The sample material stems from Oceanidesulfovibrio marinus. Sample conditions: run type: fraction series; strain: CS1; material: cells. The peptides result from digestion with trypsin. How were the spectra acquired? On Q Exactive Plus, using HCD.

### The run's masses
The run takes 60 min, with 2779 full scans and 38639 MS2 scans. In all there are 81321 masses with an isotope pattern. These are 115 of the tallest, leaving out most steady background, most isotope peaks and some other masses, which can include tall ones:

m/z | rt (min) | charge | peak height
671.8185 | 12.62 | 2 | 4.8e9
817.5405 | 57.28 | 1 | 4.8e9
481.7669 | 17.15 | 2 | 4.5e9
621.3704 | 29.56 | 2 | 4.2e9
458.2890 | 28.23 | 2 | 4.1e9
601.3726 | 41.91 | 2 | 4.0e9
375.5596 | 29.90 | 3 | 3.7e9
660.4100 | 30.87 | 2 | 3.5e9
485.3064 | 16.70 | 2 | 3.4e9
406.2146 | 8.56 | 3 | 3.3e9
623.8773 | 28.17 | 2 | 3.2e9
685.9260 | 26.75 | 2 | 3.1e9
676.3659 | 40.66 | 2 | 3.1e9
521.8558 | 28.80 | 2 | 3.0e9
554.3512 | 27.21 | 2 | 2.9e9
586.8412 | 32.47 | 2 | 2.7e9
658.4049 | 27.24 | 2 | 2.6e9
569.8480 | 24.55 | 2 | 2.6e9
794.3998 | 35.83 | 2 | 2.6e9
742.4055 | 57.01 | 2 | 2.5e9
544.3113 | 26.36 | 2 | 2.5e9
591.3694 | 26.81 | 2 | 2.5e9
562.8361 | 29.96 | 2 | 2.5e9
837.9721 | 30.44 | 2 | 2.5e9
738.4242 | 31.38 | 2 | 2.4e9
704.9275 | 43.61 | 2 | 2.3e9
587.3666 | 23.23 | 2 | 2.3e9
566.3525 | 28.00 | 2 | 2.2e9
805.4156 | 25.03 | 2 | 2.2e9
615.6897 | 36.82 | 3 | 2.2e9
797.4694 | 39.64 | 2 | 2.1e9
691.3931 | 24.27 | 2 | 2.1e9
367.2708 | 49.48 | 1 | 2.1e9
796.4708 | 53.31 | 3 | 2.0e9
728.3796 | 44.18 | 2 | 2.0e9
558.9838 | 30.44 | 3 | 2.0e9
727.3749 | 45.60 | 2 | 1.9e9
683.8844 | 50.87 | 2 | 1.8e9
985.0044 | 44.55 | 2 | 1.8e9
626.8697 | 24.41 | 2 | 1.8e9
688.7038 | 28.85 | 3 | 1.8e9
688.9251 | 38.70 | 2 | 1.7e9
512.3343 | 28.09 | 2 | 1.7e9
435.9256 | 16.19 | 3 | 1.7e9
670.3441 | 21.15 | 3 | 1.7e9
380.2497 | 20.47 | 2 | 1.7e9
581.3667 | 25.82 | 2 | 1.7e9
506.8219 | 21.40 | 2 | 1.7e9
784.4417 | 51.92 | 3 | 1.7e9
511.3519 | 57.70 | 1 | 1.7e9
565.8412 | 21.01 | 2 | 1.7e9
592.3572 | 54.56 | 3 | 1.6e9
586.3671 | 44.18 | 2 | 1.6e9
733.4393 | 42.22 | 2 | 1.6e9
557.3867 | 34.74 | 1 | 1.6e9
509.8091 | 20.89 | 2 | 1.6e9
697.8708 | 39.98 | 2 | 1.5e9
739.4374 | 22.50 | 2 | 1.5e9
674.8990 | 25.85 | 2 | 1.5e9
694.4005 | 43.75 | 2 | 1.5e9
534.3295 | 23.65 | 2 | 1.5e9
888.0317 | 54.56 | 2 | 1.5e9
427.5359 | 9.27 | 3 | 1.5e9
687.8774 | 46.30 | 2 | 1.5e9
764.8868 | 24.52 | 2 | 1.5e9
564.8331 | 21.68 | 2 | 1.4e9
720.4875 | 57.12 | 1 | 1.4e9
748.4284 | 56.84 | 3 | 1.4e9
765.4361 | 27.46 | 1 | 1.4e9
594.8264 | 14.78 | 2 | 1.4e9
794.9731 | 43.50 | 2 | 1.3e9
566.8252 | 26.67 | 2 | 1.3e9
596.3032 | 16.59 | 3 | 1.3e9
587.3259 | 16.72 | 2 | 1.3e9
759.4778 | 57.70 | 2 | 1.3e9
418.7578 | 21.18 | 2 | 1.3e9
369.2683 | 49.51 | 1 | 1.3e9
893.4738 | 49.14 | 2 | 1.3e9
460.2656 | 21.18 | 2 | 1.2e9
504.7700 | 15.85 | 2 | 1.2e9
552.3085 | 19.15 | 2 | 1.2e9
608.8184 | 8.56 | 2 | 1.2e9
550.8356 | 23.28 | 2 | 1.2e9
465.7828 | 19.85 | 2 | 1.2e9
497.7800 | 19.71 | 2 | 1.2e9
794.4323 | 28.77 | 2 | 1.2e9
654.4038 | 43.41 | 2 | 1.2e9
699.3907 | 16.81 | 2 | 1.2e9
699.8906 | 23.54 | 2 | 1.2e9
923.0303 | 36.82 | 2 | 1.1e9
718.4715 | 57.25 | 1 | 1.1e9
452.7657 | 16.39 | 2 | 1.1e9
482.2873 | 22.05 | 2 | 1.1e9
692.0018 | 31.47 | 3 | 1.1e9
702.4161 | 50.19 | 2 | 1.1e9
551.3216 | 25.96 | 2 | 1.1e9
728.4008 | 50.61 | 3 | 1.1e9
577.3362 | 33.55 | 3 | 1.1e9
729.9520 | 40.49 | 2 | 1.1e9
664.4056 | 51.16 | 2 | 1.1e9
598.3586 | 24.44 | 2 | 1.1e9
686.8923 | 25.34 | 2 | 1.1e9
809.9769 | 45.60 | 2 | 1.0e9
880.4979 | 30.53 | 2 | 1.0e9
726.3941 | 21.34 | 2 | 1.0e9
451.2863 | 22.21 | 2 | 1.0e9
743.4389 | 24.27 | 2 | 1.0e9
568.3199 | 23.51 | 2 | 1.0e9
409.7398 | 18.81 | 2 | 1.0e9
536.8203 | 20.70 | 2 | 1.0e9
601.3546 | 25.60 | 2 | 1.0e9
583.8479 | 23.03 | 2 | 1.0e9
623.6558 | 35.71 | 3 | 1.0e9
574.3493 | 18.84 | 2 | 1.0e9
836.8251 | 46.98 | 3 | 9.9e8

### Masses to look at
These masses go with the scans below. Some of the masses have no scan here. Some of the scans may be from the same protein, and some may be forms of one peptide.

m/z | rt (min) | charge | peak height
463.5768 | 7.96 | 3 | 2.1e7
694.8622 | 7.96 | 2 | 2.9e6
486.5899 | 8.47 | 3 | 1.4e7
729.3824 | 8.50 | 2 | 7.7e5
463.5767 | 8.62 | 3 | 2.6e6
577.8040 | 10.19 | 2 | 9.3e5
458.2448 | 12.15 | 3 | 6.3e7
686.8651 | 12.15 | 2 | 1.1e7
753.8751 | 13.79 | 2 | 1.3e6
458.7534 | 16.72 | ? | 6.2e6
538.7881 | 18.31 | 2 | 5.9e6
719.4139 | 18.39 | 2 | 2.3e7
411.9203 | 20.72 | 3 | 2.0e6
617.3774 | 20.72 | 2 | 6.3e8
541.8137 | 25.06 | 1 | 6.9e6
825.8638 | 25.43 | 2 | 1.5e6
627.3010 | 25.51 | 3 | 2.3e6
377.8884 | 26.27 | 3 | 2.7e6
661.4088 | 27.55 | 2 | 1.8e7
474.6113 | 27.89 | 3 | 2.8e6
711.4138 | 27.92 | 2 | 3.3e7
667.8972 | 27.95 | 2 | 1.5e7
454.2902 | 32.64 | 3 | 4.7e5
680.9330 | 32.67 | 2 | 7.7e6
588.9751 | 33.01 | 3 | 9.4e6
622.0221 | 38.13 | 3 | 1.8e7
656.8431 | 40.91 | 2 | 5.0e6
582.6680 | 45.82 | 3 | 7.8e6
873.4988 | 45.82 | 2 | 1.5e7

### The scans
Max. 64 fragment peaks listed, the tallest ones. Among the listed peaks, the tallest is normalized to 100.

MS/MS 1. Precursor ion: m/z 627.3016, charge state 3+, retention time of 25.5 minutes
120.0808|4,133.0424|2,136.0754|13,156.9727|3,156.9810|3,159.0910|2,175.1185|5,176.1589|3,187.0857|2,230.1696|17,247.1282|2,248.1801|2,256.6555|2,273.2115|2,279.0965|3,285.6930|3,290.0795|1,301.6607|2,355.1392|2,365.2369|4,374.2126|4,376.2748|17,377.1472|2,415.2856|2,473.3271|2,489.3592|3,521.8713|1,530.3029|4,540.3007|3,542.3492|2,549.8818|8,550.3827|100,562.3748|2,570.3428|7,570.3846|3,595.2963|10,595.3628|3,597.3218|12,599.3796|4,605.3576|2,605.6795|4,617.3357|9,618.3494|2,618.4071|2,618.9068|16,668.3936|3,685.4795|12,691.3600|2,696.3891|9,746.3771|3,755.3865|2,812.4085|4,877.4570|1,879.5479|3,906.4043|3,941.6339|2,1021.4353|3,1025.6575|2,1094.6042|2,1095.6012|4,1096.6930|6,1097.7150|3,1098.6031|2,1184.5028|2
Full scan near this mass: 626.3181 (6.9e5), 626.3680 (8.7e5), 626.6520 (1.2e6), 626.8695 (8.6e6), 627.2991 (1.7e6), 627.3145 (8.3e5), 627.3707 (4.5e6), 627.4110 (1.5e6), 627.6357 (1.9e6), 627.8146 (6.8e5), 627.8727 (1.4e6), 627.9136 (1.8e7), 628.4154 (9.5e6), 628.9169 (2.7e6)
What each peak is: 120.0808: imm F | 133.0424: imm C(cam) | 136.0754: imm Y | 175.1185: y1 | 230.1696: intact tag | 365.2369: a1 | 374.2126: y3 | 530.3029: y5 | 540.3007: b2 | 597.3218: b3 | 617.3357: y6 | 668.3936: a4 | 696.3891: b4 | 746.3771: y7 | 906.4043: y8 | 1021.4353: y9 | 1184.5028: y10
Candidates:
#1 [+229.1629]-YFGVYDC[+57.0215]ESGVAQR (confidence 99%)
Protein: Alkyl hydroperoxide reductase C (DQK91_12665, A0A6P1ZEE0)

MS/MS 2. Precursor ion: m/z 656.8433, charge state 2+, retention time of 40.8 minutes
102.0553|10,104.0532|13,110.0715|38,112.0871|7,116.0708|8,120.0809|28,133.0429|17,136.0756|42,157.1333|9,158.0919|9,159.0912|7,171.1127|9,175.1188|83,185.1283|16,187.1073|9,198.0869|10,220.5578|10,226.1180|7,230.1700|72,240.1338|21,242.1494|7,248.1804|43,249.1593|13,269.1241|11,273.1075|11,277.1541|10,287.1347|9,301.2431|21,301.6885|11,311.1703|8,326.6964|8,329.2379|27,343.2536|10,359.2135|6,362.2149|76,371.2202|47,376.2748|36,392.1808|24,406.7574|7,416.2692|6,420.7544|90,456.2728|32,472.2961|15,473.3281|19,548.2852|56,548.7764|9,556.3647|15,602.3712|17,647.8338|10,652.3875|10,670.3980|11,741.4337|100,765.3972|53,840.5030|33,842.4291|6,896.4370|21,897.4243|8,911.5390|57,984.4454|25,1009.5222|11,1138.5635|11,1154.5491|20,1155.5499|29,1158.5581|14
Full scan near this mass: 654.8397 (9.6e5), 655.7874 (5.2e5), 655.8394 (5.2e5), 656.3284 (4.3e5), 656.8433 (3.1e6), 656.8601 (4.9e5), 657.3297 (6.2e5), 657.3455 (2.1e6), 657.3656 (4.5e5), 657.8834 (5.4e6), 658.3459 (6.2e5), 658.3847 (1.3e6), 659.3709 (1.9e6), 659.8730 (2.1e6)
What each peak is: 102.0553: imm E | 104.0532: imm M | 112.0871: imm R-17 | 120.0809: imm F | 158.0919: y1-17 | 175.1188: y1 | 230.1700: intact tag | 287.1347: y2-17 | 301.2431: a1 | 329.2379: b1 | 416.2692: b2 | 548.2852: y4 | 647.8338: precursor-18^2+ | 765.3972: b5 | 896.4370: b6 | 984.4454: y8 | 1009.5222: b7 | 1138.5635: b8
Candidates:
#1 [+229.1629]-VSFSDMLER (confidence 99%)
Protein: AsmA-like C-terminal domain-containing protein (E8L03_19735, A0ABX6NLC6)

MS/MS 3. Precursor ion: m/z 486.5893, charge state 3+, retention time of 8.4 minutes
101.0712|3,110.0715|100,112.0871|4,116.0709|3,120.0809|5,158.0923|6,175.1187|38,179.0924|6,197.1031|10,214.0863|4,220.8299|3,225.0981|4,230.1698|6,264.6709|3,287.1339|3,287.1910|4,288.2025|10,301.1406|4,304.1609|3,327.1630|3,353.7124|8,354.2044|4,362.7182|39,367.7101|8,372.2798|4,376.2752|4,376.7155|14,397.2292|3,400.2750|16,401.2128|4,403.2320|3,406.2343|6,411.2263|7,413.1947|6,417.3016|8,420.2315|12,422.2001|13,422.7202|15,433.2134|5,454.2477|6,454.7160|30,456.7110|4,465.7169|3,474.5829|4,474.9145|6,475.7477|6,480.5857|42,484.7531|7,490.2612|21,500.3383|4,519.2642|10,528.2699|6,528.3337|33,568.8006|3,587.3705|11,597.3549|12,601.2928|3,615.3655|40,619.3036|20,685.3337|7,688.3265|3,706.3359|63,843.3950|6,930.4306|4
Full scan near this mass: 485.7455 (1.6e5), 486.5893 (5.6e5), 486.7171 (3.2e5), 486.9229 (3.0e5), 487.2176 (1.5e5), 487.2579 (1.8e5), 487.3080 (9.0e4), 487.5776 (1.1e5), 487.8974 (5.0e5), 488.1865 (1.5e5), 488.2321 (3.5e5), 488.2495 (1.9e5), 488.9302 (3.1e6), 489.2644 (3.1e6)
What each peak is: 101.0712: imm Q | 110.0715: imm H | 112.0871: imm R-17 | 158.0923: y1-17 | 175.1187: y1 | 197.1031: internal-SH-28 | 225.0981: internal-SH | 230.1698: intact tag | 287.1339: y2-17 | 287.1910: b1 | 304.1609: y2 | 367.7101: b5-18^2+ | 372.2798: a2 | 376.7155: b5^2+ | 400.2750: b2 | 403.2320: y3 | 411.2263: b6-18^2+ | 413.1947: y7-18^2+ | 420.2315: b6^2+ | 422.2001: y7^2+ | 456.7110: y8-18^2+ | 465.7169: y8^2+ | 475.7477: b7-18^2+ | 480.5857: precursor-18^3+ | 484.7531: b7^2+ | 490.2612: y4 | 500.3383: a3 | 519.2642: b8-18^2+ | 528.2699: b8^2+ | 528.3337: b3 | 568.8006: b9-18^2+ | 587.3705: a4 | 597.3549: b4-18 | 601.2928: y5-18 | 615.3655: b4 | 619.3036: y5 | 688.3265: y6-18 | 706.3359: y6 | 843.3950: y7 | 930.4306: y8
Candidates:
#1 [+229.1629]-GLQSHSESVER (confidence 99%)
Protein: Selenocysteine-specific elongation factor (selB, A0A6P1ZIN4)

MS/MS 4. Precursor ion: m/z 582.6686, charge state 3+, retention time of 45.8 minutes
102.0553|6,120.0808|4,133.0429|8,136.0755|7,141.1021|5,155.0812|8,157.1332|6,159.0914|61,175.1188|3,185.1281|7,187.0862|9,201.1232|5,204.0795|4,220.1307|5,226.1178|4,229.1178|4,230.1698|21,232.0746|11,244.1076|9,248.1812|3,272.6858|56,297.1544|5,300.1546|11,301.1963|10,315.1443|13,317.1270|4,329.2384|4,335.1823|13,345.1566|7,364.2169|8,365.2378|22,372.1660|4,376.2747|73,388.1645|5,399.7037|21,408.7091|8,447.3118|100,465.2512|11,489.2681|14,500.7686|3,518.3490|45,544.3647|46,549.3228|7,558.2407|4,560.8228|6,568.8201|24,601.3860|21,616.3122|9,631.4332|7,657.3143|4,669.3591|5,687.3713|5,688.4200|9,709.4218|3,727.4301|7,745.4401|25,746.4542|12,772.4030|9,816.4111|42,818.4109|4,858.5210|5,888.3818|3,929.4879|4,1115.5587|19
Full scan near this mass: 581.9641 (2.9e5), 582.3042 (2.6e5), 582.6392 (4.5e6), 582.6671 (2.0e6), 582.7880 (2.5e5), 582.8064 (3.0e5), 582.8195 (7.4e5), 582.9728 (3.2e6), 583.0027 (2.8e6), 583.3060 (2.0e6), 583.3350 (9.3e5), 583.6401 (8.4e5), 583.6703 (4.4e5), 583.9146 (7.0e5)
What each peak is: 102.0553: imm E | 133.0429: imm C(cam) | 230.1698: intact tag | 300.1546: internal-LAD | 329.2384: b1 | 376.2747: y1 | 447.3118: y2 | 489.2681: b2 | 518.3490: y3 | 631.4332: y4 | 669.3591: b4-18 | 687.3713: b4 | 746.4542: y5 | 816.4111: b5 | 929.4879: b6 | 1115.5587: b8
Candidates:
#1 [+229.1629]-VC[+57.0215]PTELADLAAK[+229.1629] (confidence 99%)
Protein: Alkyl hydroperoxide reductase C (DQK91_12665, A0A6P1ZEE0)

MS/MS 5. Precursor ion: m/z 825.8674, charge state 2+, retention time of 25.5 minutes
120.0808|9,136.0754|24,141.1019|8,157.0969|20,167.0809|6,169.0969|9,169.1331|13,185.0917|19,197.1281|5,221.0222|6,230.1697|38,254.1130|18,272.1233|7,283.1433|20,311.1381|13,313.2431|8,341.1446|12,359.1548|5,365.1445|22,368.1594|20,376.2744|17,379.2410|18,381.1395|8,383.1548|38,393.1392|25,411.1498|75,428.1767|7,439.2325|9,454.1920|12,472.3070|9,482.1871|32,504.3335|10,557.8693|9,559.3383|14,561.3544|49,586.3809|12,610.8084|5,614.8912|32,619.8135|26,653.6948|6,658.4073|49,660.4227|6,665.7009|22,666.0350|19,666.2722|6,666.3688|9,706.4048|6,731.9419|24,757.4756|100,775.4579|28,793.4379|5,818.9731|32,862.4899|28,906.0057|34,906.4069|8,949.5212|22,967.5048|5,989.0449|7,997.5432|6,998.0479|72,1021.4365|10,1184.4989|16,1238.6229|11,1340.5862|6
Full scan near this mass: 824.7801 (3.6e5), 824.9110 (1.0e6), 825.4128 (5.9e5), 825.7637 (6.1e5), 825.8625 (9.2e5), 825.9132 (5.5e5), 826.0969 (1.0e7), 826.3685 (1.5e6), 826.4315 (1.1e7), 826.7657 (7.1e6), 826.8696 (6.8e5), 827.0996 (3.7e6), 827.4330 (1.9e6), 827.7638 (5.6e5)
Compared with scan 1, the neutral mass is about 229.16 Da lighter. Recurring here: that scan's y8, y9 and y10. Shifted by that mass: scan 1's b2 to 311.1381, b3 to 368.1594.
What each peak is: 120.0808: imm F | 136.0754: imm Y | 283.1433: a2 | 311.1381: b2 | 368.1594: b3 | 906.4069: y8 | 1021.4365: y9 | 1184.4989: y10 | 1340.5862: y12
Candidates:
#1 YFGVYDC[+57.0215]ESGVAQR (confidence 75%)
Protein: Alkyl hydroperoxide reductase C (DQK91_12665, A0A6P1ZEE0), if the peptide is right

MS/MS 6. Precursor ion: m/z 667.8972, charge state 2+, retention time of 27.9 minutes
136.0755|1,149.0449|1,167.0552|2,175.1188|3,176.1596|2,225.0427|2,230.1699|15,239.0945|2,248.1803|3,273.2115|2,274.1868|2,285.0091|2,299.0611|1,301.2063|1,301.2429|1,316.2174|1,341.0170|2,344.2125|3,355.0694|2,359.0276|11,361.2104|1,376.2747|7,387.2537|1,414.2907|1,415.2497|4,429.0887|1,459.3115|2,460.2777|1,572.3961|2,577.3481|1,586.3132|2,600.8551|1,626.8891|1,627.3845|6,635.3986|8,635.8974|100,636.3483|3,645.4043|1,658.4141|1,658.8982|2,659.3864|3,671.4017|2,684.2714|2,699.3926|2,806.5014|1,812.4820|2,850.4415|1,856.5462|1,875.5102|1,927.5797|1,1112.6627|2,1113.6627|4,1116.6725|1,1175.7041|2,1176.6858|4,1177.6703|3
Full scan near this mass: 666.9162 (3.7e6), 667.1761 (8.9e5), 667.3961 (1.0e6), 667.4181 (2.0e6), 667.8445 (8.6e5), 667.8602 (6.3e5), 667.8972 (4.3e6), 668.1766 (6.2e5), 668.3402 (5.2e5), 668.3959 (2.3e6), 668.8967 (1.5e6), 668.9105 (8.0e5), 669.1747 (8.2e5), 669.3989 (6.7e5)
What each peak is: 230.1699: intact tag | 316.2174: a1 | 344.2125: b1 | 376.2747: y1 | 387.2537: a2 | 415.2497: b2 | 459.3115: y2-64 | 572.3961: y3-64 | 586.3132: b4 | 635.8974: precursor-64^2+ | 659.3864: precursor-17^2+ | 671.4017: a5 | 699.3926: b5 | 812.4820: b6 | 856.5462: y6-64 | 927.5797: y7-64
Candidates:
#1 [+229.1629]-NAGNILM[+15.9949]K[+229.1629] (confidence 90%)
Protein: Ammonium transporter (DQK91_05060, A0A6P1ZNX3)

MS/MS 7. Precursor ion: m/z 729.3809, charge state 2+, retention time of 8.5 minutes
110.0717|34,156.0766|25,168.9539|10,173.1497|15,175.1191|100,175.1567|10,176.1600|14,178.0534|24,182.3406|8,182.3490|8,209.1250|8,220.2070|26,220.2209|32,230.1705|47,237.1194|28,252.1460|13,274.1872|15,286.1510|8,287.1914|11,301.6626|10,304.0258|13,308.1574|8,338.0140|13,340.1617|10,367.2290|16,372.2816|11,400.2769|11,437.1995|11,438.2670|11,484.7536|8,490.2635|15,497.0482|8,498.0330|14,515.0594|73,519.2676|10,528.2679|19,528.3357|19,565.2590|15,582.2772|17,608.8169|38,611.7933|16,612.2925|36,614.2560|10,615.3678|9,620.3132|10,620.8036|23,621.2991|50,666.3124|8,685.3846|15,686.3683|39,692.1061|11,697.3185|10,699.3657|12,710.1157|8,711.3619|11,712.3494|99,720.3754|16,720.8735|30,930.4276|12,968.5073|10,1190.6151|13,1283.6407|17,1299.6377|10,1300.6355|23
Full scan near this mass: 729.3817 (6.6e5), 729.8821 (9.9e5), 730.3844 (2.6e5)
Same neutral mass as scan 3, at another charge and at about the same time. The peaks in common include scan 3's b2, b3, b4, b7^2+, b8^2+, y1, y4 and y8.
What each peak is: 110.0717: imm H | 175.1191: y1 | 230.1705: intact tag | 286.1510: y2-18 | 287.1914: b1 | 372.2816: a2 | 400.2769: b2 | 484.7536: b7^2+ | 490.2635: y4 | 519.2676: b8-18^2+ | 528.2679: b8^2+ | 528.3357: b3 | 615.3678: b4 | 720.3754: precursor-18^2+ | 720.8735: precursor-17^2+ | 930.4276: y8 | 968.5073: b7 | 1283.6407: b10
Candidates:
#1 [+229.1629]-GLQSHSESVER (confidence 99%)
Protein: Selenocysteine-specific elongation factor (selB, A0A6P1ZIN4)

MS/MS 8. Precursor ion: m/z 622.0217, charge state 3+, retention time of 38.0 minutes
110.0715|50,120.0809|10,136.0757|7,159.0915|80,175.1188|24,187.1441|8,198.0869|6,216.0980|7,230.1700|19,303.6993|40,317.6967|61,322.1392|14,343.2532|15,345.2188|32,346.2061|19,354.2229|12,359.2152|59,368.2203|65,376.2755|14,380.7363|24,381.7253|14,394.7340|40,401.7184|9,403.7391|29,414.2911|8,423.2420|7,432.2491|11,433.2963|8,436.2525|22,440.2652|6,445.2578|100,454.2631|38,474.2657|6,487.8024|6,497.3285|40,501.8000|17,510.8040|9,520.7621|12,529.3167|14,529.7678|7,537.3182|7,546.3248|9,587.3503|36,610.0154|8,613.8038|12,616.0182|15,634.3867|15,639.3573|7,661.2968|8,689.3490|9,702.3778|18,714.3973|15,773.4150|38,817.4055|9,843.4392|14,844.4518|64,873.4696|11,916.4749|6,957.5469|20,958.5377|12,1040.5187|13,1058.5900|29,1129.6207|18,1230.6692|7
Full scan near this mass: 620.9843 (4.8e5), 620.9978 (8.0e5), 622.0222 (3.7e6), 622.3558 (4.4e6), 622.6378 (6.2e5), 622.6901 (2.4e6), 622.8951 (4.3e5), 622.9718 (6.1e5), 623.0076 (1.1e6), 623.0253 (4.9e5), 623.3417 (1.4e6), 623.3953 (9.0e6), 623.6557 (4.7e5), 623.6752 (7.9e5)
What each peak is: 110.0715: imm H | 175.1188: y1 | 230.1700: intact tag | 317.6967: b4^2+ | 343.2532: b1 | 359.2152: b5-18^2+ | 368.2203: b5^2+ | 394.7340: b6-18^2+ | 403.7391: b6^2+ | 445.2578: b7-18^2+ | 454.2631: b7^2+ | 474.2657: y4 | 497.3285: b3 | 501.8000: b8-18^2+ | 510.8040: b8^2+ | 537.3182: b9-18^2+ | 546.3248: b9^2+ | 587.3503: y5 | 616.0182: precursor-18^3+ | 634.3867: b4 | 639.3573: b11^2+ | 702.3778: y6 | 773.4150: y7 | 844.4518: y8 | 1058.5900: y10 | 1129.6207: y11 | 1230.6692: y12
Candidates:
#1 [+229.1629]-LPGHTATLAADLEAVR (confidence 99%)
Protein: Selenocysteine-specific elongation factor (selB, A0A6P1ZIN4)

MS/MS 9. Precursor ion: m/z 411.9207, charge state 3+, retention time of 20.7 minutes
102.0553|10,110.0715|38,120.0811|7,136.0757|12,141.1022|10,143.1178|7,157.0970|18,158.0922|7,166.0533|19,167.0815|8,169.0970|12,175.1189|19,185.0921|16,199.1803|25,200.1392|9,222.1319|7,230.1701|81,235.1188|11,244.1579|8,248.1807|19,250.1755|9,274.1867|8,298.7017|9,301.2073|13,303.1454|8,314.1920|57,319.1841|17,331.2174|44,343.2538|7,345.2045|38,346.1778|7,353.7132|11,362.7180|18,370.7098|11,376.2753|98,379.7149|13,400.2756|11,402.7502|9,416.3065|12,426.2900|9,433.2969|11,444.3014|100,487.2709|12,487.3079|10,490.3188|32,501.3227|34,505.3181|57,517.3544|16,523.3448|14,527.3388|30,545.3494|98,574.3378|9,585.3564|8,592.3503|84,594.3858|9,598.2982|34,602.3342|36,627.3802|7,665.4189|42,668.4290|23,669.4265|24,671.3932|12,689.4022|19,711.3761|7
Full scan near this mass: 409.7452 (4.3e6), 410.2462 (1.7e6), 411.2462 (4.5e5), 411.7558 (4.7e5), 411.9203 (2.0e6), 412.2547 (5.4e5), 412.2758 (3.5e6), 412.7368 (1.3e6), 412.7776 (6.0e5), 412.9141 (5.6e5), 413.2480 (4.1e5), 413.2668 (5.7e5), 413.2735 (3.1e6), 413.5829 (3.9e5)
What each peak is: 102.0553: imm E | 157.0970: internal-PS-28 | 167.0815: internal-PS-18 | 185.0921: internal-PS | 230.1701: intact tag | 244.1579: y2-18^2+ | 331.2174: b1 | 345.2045: y4^2+ | 376.2753: y1 | 416.3065: a2 | 426.2900: b2-18 | 444.3014: b2 | 487.3079: y2-18 | 505.3181: y2 | 517.3544: a3 | 527.3388: b3-18 | 545.3494: b3 | 574.3378: y3-18 | 592.3503: y3 | 671.3932: y4-18 | 689.4022: y4
Candidates:
#1 [+229.1629]-TLTPSEK[+229.1629] (confidence 99%)
Protein: Alkyl hydroperoxide reductase C (DQK91_12665, A0A6P1ZEE0)

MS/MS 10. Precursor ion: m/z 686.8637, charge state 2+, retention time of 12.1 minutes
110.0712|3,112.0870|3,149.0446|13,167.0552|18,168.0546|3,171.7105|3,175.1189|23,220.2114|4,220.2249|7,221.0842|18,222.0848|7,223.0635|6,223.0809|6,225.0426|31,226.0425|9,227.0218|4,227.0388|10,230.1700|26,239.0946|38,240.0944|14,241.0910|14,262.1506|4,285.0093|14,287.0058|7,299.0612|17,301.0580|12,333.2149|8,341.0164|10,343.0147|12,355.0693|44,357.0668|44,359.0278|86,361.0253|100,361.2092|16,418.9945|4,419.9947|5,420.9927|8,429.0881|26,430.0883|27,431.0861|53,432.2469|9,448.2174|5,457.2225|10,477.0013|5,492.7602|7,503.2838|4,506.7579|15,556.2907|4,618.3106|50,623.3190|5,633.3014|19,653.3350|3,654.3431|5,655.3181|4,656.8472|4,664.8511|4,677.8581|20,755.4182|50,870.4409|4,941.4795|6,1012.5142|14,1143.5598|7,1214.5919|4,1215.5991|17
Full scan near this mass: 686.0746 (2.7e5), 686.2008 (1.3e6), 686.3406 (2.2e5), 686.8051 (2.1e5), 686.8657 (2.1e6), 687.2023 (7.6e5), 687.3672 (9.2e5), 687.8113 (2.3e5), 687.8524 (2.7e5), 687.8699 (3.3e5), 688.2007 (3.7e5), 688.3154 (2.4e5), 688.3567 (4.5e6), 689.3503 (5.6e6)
What each peak is: 110.0712: imm H | 112.0870: imm R-17 | 175.1189: y1 | 230.1700: intact tag | 262.1506: y2 | 333.2149: a1 | 361.2092: b1 | 432.2469: b2 | 448.2174: b7-18^2+ | 457.2225: b7^2+ | 503.2838: b3 | 506.7579: b8^2+ | 556.2907: b9^2+ | 618.3106: b4 | 677.8581: precursor-18^2+ | 755.4182: y7 | 870.4409: y8 | 941.4795: y9 | 1012.5142: b8
Candidates:
#1 [+229.1629]-MAADHTGVVSR (confidence 99%)
Protein: Alkyl hydroperoxide reductase C (DQK91_12665, A0A6P1ZEE0)

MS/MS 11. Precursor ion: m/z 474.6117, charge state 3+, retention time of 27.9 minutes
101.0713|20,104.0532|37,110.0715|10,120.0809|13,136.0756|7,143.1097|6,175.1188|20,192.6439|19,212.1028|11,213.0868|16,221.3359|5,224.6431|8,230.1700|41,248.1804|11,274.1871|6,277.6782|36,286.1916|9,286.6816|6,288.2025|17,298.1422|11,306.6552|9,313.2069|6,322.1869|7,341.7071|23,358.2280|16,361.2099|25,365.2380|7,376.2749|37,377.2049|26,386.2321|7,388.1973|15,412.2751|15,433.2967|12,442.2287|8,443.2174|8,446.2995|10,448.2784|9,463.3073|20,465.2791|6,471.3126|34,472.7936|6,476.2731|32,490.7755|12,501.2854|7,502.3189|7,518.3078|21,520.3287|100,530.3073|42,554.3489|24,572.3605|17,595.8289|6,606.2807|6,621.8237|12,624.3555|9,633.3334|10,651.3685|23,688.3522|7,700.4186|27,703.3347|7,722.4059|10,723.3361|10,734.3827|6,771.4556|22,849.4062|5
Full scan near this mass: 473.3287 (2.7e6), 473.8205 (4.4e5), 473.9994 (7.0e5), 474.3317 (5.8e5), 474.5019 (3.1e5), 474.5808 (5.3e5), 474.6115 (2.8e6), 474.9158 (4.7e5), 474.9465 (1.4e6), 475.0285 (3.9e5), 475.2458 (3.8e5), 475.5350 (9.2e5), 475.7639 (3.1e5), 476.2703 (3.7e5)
What each peak is: 101.0713: imm Q | 104.0532: imm M | 230.1700: intact tag | 358.2280: b2 | 376.2749: y1 | 463.3073: y2 | 471.3126: b3 | 502.3189: y3-18 | 520.3287: y3 | 554.3489: b4-18 | 572.3605: b4 | 651.3685: y4 | 700.4186: b5 | 722.4059: y5 | 771.4556: b6
Candidates:
#1 [+229.1629]-GALTQAMGSK[+229.1629] (confidence 99%)
Protein: Selenocysteine-specific elongation factor (selB, A0A6P1ZIN4)

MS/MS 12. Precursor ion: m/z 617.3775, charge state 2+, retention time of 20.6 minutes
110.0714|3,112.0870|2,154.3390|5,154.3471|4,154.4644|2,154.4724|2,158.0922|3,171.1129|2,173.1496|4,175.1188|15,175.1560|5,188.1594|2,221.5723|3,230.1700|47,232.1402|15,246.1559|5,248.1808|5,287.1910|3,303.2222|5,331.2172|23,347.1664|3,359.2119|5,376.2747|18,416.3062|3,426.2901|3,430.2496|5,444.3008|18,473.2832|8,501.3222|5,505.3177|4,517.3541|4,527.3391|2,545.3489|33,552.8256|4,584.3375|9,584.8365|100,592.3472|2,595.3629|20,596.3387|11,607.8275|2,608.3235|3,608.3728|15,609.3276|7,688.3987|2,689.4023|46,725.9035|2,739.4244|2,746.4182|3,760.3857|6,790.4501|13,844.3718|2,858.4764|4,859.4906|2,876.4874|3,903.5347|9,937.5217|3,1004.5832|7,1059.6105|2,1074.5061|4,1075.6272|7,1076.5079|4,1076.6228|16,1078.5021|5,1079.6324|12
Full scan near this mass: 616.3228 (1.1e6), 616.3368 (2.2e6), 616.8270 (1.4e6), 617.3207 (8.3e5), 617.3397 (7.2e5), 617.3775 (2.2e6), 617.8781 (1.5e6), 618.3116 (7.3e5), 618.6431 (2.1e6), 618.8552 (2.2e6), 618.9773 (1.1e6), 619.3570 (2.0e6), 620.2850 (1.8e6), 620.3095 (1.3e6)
Same neutral mass as scan 9, at another charge and at about the same time. The peaks in common include scan 9's b1, b2, b3, y1, y2, y3 and y4.
What each peak is: 230.1700: intact tag | 303.2222: a1 | 331.2172: b1 | 376.2747: y1 | 416.3062: a2 | 426.2901: b2-18 | 444.3008: b2 | 505.3177: y2 | 517.3541: a3 | 527.3391: b3-18 | 545.3489: b3 | 592.3472: y3 | 608.3728: precursor-18^2+ | 689.4023: y4 | 790.4501: y5 | 858.4764: b6 | 903.5347: y6
Candidates:
#1 [+229.1629]-TLTPSEK[+229.1629] (confidence 99%)
Protein: Alkyl hydroperoxide reductase C (DQK91_12665, A0A6P1ZEE0)

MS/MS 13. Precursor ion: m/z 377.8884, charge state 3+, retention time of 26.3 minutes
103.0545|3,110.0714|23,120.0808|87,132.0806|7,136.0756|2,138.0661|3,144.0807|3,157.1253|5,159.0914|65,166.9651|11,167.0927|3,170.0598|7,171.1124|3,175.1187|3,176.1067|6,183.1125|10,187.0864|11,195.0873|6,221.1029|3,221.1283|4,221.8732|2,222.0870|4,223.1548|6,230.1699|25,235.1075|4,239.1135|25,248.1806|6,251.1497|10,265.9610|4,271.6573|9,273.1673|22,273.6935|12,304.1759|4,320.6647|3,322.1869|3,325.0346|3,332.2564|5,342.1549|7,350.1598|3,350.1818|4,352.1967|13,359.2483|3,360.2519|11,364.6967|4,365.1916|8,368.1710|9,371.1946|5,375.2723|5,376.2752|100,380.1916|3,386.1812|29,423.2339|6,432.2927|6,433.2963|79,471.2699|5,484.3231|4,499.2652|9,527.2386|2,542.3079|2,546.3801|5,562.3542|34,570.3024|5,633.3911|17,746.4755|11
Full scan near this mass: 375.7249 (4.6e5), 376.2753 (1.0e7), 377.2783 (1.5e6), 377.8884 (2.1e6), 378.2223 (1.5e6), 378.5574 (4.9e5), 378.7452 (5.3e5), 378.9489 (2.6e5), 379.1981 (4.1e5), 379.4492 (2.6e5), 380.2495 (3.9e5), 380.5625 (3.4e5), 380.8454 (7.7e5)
What each peak is: 110.0714: imm H | 120.0808: imm F | 159.0914: imm W | 221.1029: internal-TH-18 | 221.1283: a2 | 223.1548: internal-HL-28 | 230.1699: intact tag | 239.1135: internal-TH | 251.1497: internal-HL | 273.1673: y2-17^2+ | 322.1869: internal-HLA | 352.1967: internal-THL | 359.2483: y1-17 | 368.1710: b3-18 | 376.2752: y1 | 386.1812: b3 | 423.2339: internal-THLA | 471.2699: a4 | 499.2652: b4 | 542.3079: a5 | 562.3542: y2 | 570.3024: b5 | 633.3911: y3 | 746.4755: y4
Candidates:
#1 FTHLAWK[+229.1629] (confidence 90%)
Protein: Alkyl hydroperoxide reductase C (DQK91_12665, A0A6P1ZEE0)

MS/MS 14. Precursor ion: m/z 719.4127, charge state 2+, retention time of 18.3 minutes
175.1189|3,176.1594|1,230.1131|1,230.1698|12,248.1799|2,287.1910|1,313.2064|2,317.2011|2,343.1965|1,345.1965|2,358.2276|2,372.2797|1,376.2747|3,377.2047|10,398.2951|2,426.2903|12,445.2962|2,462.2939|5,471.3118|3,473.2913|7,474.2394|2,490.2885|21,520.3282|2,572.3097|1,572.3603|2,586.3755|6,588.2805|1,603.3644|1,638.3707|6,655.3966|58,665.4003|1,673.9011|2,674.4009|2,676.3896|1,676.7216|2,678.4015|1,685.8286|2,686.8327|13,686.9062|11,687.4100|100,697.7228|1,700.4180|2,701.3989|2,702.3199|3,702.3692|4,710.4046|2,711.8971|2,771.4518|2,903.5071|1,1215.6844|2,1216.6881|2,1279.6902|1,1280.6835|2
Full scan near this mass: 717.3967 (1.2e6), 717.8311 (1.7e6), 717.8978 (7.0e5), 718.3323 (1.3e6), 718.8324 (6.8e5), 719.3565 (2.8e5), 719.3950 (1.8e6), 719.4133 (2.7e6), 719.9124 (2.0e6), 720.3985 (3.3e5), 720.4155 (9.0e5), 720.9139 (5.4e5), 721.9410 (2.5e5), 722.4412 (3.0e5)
Against scan 11, the neutral mass is about 16.00 Da heavier. Recurring here: scan 11's b2, b3, b4, b5, b6, y1 and y3.
What each peak is: 230.1698: intact tag | 287.1910: b1 | 358.2276: b2 | 376.2747: y1 | 445.2962: y2-18 | 471.3118: b3 | 520.3282: y3 | 572.3603: b4 | 603.3644: y4-64 | 674.4009: y5-64 | 687.4100: precursor-64^2+ | 700.4180: b5 | 710.4046: precursor-18^2+ | 771.4518: b6 | 903.5071: y7-64
Candidates:
#1 [+229.1629]-GALTQAM[+15.9949]GSK[+229.1629] (confidence 90%)
Protein: Selenocysteine-specific elongation factor (selB, A0A6P1ZIN4)

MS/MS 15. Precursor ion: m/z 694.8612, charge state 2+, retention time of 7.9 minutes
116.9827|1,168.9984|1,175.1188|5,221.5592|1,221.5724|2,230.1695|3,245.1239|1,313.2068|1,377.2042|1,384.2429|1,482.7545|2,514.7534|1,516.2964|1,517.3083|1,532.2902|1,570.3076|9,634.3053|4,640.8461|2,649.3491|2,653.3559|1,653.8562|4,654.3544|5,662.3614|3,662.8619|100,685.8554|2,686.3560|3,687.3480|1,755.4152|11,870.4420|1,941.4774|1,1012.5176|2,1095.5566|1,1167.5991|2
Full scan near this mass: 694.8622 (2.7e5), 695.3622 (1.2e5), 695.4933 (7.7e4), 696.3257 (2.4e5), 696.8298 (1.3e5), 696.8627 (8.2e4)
Compared with scan 10, this peptide measures about 16.00 Da heavier. Shared peaks include scan 10's y1, y7, y8 and y9. Shifted by that mass, divided by the ion's charge: scan 10's b1 to 377.2042, b4 to 634.3053, b8^2+ to 514.7534.
What each peak is: 175.1188: y1 | 230.1695: intact tag | 245.1239: y2-17 | 377.2042: b1 | 384.2429: b2-64 | 514.7534: b8^2+ | 517.3083: y5 | 570.3076: b4-64 | 634.3053: b4 | 662.8619: precursor-64^2+ | 685.8554: precursor-18^2+ | 686.3560: precursor-18^2+ isotope | 755.4152: y7 | 870.4420: y8 | 941.4774: y9 | 1012.5176: y10
Candidates:
#1 [+229.1629]-M[+15.9949]AADHTGVVSR (confidence 99%)
Protein: Alkyl hydroperoxide reductase C (DQK91_12665, A0A6P1ZEE0)

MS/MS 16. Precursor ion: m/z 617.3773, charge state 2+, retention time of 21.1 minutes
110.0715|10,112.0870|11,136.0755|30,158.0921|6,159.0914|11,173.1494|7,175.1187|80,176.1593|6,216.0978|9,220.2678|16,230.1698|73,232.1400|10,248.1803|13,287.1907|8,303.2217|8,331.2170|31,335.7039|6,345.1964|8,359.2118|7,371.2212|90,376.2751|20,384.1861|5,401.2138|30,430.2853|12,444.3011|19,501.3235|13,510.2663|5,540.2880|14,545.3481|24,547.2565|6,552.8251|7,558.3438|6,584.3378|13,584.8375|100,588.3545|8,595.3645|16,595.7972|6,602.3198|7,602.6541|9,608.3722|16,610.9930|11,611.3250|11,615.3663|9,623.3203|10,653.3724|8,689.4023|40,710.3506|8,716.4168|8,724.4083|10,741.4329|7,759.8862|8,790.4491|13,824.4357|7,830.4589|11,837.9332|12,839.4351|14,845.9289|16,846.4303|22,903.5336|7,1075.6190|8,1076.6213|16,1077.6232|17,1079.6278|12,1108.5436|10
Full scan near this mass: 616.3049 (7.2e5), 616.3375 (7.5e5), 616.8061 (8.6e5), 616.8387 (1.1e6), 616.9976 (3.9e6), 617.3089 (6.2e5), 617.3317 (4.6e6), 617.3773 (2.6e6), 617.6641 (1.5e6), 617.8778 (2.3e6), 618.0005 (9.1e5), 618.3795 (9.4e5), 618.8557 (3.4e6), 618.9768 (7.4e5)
Same neutral mass as scan 9, in a different charge state and at about the same time. Recurring here: that scan's b1, b2, b3, y1 and y4.
What each peak is: 230.1698: intact tag | 303.2217: a1 | 331.2170: b1 | 376.2751: y1 | 444.3011: b2 | 545.3481: b3 | 608.3722: precursor-18^2+ | 689.4023: y4 | 790.4491: y5 | 903.5336: y6
Candidates:
#1 [+229.1629]-TLTPSEK[+229.1629] (confidence 80%)
Protein: Alkyl hydroperoxide reductase C (DQK91_12665, A0A6P1ZEE0), if the peptide is right

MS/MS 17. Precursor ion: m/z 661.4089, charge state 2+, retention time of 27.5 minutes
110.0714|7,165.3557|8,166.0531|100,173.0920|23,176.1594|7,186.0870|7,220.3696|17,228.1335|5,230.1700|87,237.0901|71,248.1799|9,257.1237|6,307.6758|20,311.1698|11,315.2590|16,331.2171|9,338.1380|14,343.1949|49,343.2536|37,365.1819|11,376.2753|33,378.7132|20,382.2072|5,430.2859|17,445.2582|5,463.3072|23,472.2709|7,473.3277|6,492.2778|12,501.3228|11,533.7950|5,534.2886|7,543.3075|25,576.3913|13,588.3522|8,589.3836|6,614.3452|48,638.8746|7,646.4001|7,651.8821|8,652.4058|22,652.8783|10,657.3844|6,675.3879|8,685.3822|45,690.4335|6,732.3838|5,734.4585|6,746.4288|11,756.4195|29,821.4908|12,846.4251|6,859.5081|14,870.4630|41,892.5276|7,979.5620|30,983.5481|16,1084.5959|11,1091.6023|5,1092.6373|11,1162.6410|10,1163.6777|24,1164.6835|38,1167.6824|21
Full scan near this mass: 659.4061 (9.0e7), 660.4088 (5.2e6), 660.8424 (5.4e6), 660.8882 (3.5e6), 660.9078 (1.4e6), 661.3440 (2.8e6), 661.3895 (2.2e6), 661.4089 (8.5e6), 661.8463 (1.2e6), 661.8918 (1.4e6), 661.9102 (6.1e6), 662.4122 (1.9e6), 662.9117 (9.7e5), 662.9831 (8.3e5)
What each peak is: 230.1700: intact tag | 315.2590: a1 | 343.2536: b1 | 376.2753: y1 | 430.2859: b2 | 463.3072: y2 | 473.3277: a3 | 501.3228: b3 | 576.3913: y3 | 588.3522: b4 | 652.4058: precursor-18^2+ | 675.3879: b5 | 734.4585: y5 | 746.4288: b6 | 821.4908: y6 | 859.5081: b7 | 892.5276: y7 | 979.5620: y8
Candidates:
#1 [+229.1629]-LSASSAISK[+229.1629] (confidence 99%)
Protein: HDOD domain-containing protein (E8L03_04065, A0ABX6NC28)

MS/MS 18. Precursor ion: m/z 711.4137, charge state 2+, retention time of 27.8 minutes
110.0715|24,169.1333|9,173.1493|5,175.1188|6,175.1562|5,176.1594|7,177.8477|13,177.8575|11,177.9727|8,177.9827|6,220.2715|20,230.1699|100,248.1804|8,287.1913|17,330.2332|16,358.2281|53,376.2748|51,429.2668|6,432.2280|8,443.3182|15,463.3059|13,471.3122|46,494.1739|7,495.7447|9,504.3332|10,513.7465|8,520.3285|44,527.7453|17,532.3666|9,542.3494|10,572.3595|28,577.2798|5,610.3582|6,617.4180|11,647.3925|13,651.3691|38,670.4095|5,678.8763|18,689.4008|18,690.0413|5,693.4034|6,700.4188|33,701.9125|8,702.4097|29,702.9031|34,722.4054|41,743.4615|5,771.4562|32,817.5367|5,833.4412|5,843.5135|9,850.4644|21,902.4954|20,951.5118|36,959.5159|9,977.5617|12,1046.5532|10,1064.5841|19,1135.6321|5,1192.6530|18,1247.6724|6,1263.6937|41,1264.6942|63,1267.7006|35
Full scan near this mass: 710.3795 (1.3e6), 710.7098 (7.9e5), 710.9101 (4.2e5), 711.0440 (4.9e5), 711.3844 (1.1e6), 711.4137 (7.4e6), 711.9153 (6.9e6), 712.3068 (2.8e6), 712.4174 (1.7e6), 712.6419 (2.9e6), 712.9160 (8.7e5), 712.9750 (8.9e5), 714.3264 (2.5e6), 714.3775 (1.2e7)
The same neutral mass as scan 11, at another charge and at about the same time. Recurring here: scan 11's b4, b5, b6, y1, y2, y3, y4 and y5.
What each peak is: 230.1699: intact tag | 287.1913: b1 | 330.2332: a2 | 358.2281: b2 | 376.2748: y1 | 443.3182: a3 | 463.3059: y2 | 471.3122: b3 | 520.3285: y3 | 572.3595: b4 | 651.3691: y4 | 700.4188: b5 | 702.4097: precursor-18^2+ | 702.9031: precursor-17^2+ | 722.4054: y5 | 743.4615: a6 | 771.4562: b6 | 833.4412: y6-17 | 850.4644: y6 | 902.4954: b7 | 951.5118: y7 | 959.5159: b8 | 1046.5532: b9 | 1135.6321: y9
Candidates:
#1 [+229.1629]-GALTQAMGSK[+229.1629] (confidence 99%)
Protein: Selenocysteine-specific elongation factor (selB, A0A6P1ZIN4)

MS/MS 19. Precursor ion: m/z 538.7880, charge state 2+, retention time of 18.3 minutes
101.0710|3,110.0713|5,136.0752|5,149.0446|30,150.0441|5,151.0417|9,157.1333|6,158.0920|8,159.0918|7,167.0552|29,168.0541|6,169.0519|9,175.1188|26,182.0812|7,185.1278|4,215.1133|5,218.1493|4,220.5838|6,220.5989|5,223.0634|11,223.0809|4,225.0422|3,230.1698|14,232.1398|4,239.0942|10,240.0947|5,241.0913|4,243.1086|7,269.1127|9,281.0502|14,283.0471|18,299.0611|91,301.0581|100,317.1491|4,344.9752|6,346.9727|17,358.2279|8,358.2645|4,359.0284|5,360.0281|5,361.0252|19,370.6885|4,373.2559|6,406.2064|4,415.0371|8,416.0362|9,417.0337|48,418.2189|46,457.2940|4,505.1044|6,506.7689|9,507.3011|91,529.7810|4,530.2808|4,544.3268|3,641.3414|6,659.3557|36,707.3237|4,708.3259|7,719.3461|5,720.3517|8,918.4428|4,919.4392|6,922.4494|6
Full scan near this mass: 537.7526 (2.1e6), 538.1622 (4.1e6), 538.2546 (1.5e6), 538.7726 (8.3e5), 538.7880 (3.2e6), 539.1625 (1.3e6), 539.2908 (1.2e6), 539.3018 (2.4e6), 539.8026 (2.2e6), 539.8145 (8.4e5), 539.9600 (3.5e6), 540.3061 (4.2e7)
What each peak is: 101.0710: imm Q | 158.0920: y1-17 | 159.0918: imm W | 175.1188: y1 | 215.1133: y2-17 | 230.1698: intact tag | 232.1398: y2 | 358.2279: b1 | 418.2189: y3 | 457.2940: b2 | 529.7810: precursor-18^2+ | 530.2808: precursor-18^2+ isotope | 544.3268: b3 | 641.3414: b4-18 | 659.3557: b4 | 719.3461: y6
Candidates:
#1 [+229.1629]-QVSDWGR (confidence 99%)
Protein: DNA-protecting protein DprA (dprA, A0A6P1ZF67)

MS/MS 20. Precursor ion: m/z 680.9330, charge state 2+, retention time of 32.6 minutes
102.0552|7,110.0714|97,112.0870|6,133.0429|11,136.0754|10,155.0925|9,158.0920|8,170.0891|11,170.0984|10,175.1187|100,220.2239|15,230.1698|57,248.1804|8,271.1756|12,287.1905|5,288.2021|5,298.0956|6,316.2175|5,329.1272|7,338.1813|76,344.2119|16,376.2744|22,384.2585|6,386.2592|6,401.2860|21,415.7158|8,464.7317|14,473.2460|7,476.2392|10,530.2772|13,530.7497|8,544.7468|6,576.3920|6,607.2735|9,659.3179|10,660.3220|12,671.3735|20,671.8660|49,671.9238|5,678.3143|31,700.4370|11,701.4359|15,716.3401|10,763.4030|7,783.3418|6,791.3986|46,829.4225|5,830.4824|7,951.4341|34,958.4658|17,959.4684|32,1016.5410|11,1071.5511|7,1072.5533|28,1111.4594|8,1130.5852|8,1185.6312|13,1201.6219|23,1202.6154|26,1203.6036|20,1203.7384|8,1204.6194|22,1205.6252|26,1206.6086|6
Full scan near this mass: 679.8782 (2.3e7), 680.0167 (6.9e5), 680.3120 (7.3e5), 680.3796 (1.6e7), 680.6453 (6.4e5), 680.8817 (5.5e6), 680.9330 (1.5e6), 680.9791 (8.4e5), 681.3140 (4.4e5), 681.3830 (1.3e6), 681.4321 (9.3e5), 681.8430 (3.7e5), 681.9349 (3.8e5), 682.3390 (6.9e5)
What each peak is: 230.1698: intact tag | 287.1905: b1 | 376.2744: y1 | 386.2592: b2 | 576.3920: y3 | 671.9238: precursor-18^2+
Candidates:
#1 [+229.1629]-GVGQTISLK[+229.1629] (confidence 90%)
Protein: AsmA-like C-terminal domain-containing protein (E8L03_19735, A0ABX6NLC6)
Probable second peptide in the scan: [+229.1629]-NGEEGLELIR [z=2] - 175.1187: y1 | 288.2021: y2 | 401.2860: y3 | 530.2772: b3 | 659.3179: b4 | 700.4370: y6 | 716.3401: b5 | 829.4225: b6 | 958.4658: b7 | 1071.5511: b8

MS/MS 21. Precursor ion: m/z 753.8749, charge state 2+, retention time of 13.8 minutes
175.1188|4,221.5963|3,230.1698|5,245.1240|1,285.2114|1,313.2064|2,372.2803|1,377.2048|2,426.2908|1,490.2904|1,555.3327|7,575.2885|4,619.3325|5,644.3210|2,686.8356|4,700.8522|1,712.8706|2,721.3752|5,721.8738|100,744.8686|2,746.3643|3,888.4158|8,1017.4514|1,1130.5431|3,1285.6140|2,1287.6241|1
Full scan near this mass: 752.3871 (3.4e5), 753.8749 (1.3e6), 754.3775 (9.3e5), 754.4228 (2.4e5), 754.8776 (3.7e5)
What each peak is: 175.1188: y1 | 230.1698: intact tag | 245.1240: y2-17 | 377.2048: b1 | 426.2908: b2-64 | 490.2904: b2 | 555.3327: b3-64 | 575.2885: y6 | 619.3325: b3 | 721.8738: precursor-64^2+ | 744.8686: precursor-18^2+ | 888.4158: y9 | 1017.4514: y10 | 1130.5431: y11
Candidates:
#1 [+229.1629]-M[+15.9949]LEPSEGNAASR (confidence 90%)
Protein: HDOD domain-containing protein (E8L03_04065, A0ABX6NC28)

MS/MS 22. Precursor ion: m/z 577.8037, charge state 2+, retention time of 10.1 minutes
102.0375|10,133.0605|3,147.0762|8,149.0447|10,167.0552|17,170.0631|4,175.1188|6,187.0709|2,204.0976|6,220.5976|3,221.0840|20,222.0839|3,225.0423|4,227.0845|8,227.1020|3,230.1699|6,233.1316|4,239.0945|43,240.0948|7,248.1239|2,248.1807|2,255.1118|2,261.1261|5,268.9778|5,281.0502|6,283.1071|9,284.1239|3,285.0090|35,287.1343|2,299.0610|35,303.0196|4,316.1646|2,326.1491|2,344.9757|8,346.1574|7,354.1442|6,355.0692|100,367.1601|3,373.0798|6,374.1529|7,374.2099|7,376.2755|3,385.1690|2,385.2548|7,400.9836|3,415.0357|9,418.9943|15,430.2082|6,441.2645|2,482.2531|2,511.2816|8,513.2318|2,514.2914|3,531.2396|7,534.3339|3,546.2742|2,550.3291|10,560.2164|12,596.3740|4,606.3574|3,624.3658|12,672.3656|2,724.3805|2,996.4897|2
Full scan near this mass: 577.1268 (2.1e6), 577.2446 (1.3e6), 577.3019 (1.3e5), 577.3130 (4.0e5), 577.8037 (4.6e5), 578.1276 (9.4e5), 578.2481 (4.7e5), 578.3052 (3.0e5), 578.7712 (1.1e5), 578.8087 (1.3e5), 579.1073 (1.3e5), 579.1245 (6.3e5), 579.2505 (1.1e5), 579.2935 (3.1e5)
What each peak is: 147.0762: y1 | 230.1699: intact tag | 248.1239: y2 | 287.1343: y3-18 | 511.2816: b3 | 513.2318: y5-18 | 531.2396: y5 | 596.3740: a4 | 606.3574: b4-18 | 624.3658: b4
Candidates:
#1 [+229.1629]-GHSIPEGTQ (confidence 90%)
Protein: Exosortase/archaeosortase family protein (E8L03_03090, A0ABX6ND40)

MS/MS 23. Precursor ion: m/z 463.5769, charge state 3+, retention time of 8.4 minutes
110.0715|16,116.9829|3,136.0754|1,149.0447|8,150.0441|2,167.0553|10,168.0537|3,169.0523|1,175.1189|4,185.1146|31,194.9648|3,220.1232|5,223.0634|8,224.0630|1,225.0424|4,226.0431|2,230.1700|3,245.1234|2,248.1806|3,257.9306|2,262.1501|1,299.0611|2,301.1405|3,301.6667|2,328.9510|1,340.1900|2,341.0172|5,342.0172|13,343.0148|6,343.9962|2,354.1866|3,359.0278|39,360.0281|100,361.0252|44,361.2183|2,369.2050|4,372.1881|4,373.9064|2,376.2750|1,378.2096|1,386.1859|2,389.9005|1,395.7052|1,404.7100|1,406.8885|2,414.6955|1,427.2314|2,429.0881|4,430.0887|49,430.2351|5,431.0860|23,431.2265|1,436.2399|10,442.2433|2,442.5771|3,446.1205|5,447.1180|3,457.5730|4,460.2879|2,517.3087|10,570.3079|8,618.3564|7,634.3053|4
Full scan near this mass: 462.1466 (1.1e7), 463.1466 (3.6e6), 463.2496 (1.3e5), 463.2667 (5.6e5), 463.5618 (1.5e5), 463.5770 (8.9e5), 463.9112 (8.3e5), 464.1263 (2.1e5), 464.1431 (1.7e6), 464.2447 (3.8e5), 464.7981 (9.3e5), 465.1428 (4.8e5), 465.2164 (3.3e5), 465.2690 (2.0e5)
The same neutral mass as scan 15, in a different charge state and at about the same time. The peaks in common include scan 15's b4, y1 and y5.
What each peak is: 110.0715: imm H | 175.1189: y1 | 230.1700: intact tag | 245.1234: y2-17 | 262.1501: y2 | 361.2183: y3 | 369.2050: y7-18^2+ | 378.2096: y7^2+ | 386.1859: b5^2+ | 430.2351: b2-18 | 442.2433: precursor-64^3+ | 442.5771: precursor-64^3+ isotope | 457.5730: precursor-18^3+ | 460.2879: y4 | 517.3087: y5 | 570.3079: b4-64 | 618.3564: y6 | 634.3053: b4
Candidates:
#1 [+229.1629]-M[+15.9949]AADHTGVVSR (confidence 90%)
Protein: Alkyl hydroperoxide reductase C (DQK91_12665, A0A6P1ZEE0)

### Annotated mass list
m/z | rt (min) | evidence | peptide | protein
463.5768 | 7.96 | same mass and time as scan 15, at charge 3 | [+229.1629]-M[+15.9949]AADHTGVVSR | Alkyl hydroperoxide reductase C (A0A6P1ZEE0)
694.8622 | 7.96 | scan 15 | [+229.1629]-M[+15.9949]AADHTGVVSR | Alkyl hydroperoxide reductase C (A0A6P1ZEE0)
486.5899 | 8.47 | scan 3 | [+229.1629]-GLQSHSESVER | selB
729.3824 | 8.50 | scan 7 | [+229.1629]-GLQSHSESVER | selB
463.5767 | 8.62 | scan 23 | [+229.1629]-M[+15.9949]AADHTGVVSR | Alkyl hydroperoxide reductase C (A0A6P1ZEE0)
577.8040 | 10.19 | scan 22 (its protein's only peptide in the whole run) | [+229.1629]-GHSIPEGTQ | Exosortase/archaeosortase family protein (A0ABX6ND40) (rests on one peptide)
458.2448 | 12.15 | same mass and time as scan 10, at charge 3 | [+229.1629]-MAADHTGVVSR | Alkyl hydroperoxide reductase C (A0A6P1ZEE0)
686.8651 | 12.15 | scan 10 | [+229.1629]-MAADHTGVVSR | Alkyl hydroperoxide reductase C (A0A6P1ZEE0)
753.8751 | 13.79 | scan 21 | [+229.1629]-M[+15.9949]LEPSEGNAASR | HDOD domain-containing protein (A0ABX6NC28)
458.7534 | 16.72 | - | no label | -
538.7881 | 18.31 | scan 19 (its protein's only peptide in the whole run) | [+229.1629]-QVSDWGR | dprA (rests on one peptide)
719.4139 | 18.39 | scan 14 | [+229.1629]-GALTQAM[+15.9949]GSK[+229.1629] | selB
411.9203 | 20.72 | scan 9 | [+229.1629]-TLTPSEK[+229.1629] | Alkyl hydroperoxide reductase C (A0A6P1ZEE0)
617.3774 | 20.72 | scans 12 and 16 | [+229.1629]-TLTPSEK[+229.1629] | Alkyl hydroperoxide reductase C (A0A6P1ZEE0)
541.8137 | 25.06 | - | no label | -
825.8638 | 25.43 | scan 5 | YFGVYDC[+57.0215]ESGVAQR (uncertain) | Alkyl hydroperoxide reductase C (A0A6P1ZEE0), if the peptide is right
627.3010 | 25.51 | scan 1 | [+229.1629]-YFGVYDC[+57.0215]ESGVAQR | Alkyl hydroperoxide reductase C (A0A6P1ZEE0)
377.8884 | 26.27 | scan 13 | FTHLAWK[+229.1629] | Alkyl hydroperoxide reductase C (A0A6P1ZEE0)
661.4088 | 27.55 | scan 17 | [+229.1629]-LSASSAISK[+229.1629] | HDOD domain-containing protein (A0ABX6NC28)
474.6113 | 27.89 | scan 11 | [+229.1629]-GALTQAMGSK[+229.1629] | selB
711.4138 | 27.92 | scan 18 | [+229.1629]-GALTQAMGSK[+229.1629] | selB
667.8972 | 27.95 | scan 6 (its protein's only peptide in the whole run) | [+229.1629]-NAGNILM[+15.9949]K[+229.1629] | Ammonium transporter (A0A6P1ZNX3) (rests on one peptide)
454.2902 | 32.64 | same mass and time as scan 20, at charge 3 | [+229.1629]-GVGQTISLK[+229.1629] | AsmA-like C-terminal domain-containing protein (A0ABX6NLC6)
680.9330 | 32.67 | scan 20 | [+229.1629]-GVGQTISLK[+229.1629] | AsmA-like C-terminal domain-containing protein (A0ABX6NLC6)
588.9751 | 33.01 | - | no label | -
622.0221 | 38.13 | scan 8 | [+229.1629]-LPGHTATLAADLEAVR | selB
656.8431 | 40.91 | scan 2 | [+229.1629]-VSFSDMLER | AsmA-like C-terminal domain-containing protein (A0ABX6NLC6)
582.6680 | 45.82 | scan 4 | [+229.1629]-VC[+57.0215]PTELADLAAK[+229.1629] | Alkyl hydroperoxide reductase C (A0A6P1ZEE0)
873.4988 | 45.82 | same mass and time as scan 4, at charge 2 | [+229.1629]-VC[+57.0215]PTELADLAAK[+229.1629] | Alkyl hydroperoxide reductase C (A0A6P1ZEE0)

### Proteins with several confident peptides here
- Scans 1, 4, 9, 10, 12, 13, 15 and 23: 5 peptides of Alkyl hydroperoxide reductase C (DQK91_12665, A0A6P1ZEE0). These scans cover residues 68-79, 99-105, 118-142 and 198-204 of its 214 residues. Scans 5 and 16 may belong here too.
- Scans 2 and 20: 2 peptides of AsmA-like C-terminal domain-containing protein (E8L03_19735, A0ABX6NLC6). These scans cover residues 971-979 and 1058-1066 of its 1093 residues.
- Scans 3, 7, 8, 11, 14 and 18: 3 peptides of Selenocysteine-specific elongation factor (selB, A0A6P1ZIN4). These scans cover residues 229-239, 471-480 and 508-523 of its 639 residues.
- Scans 17 and 21: 2 peptides of HDOD domain-containing protein (E8L03_04065, A0ABX6NC28). These scans cover residues 38-46 and 192-203 of its 396 residues.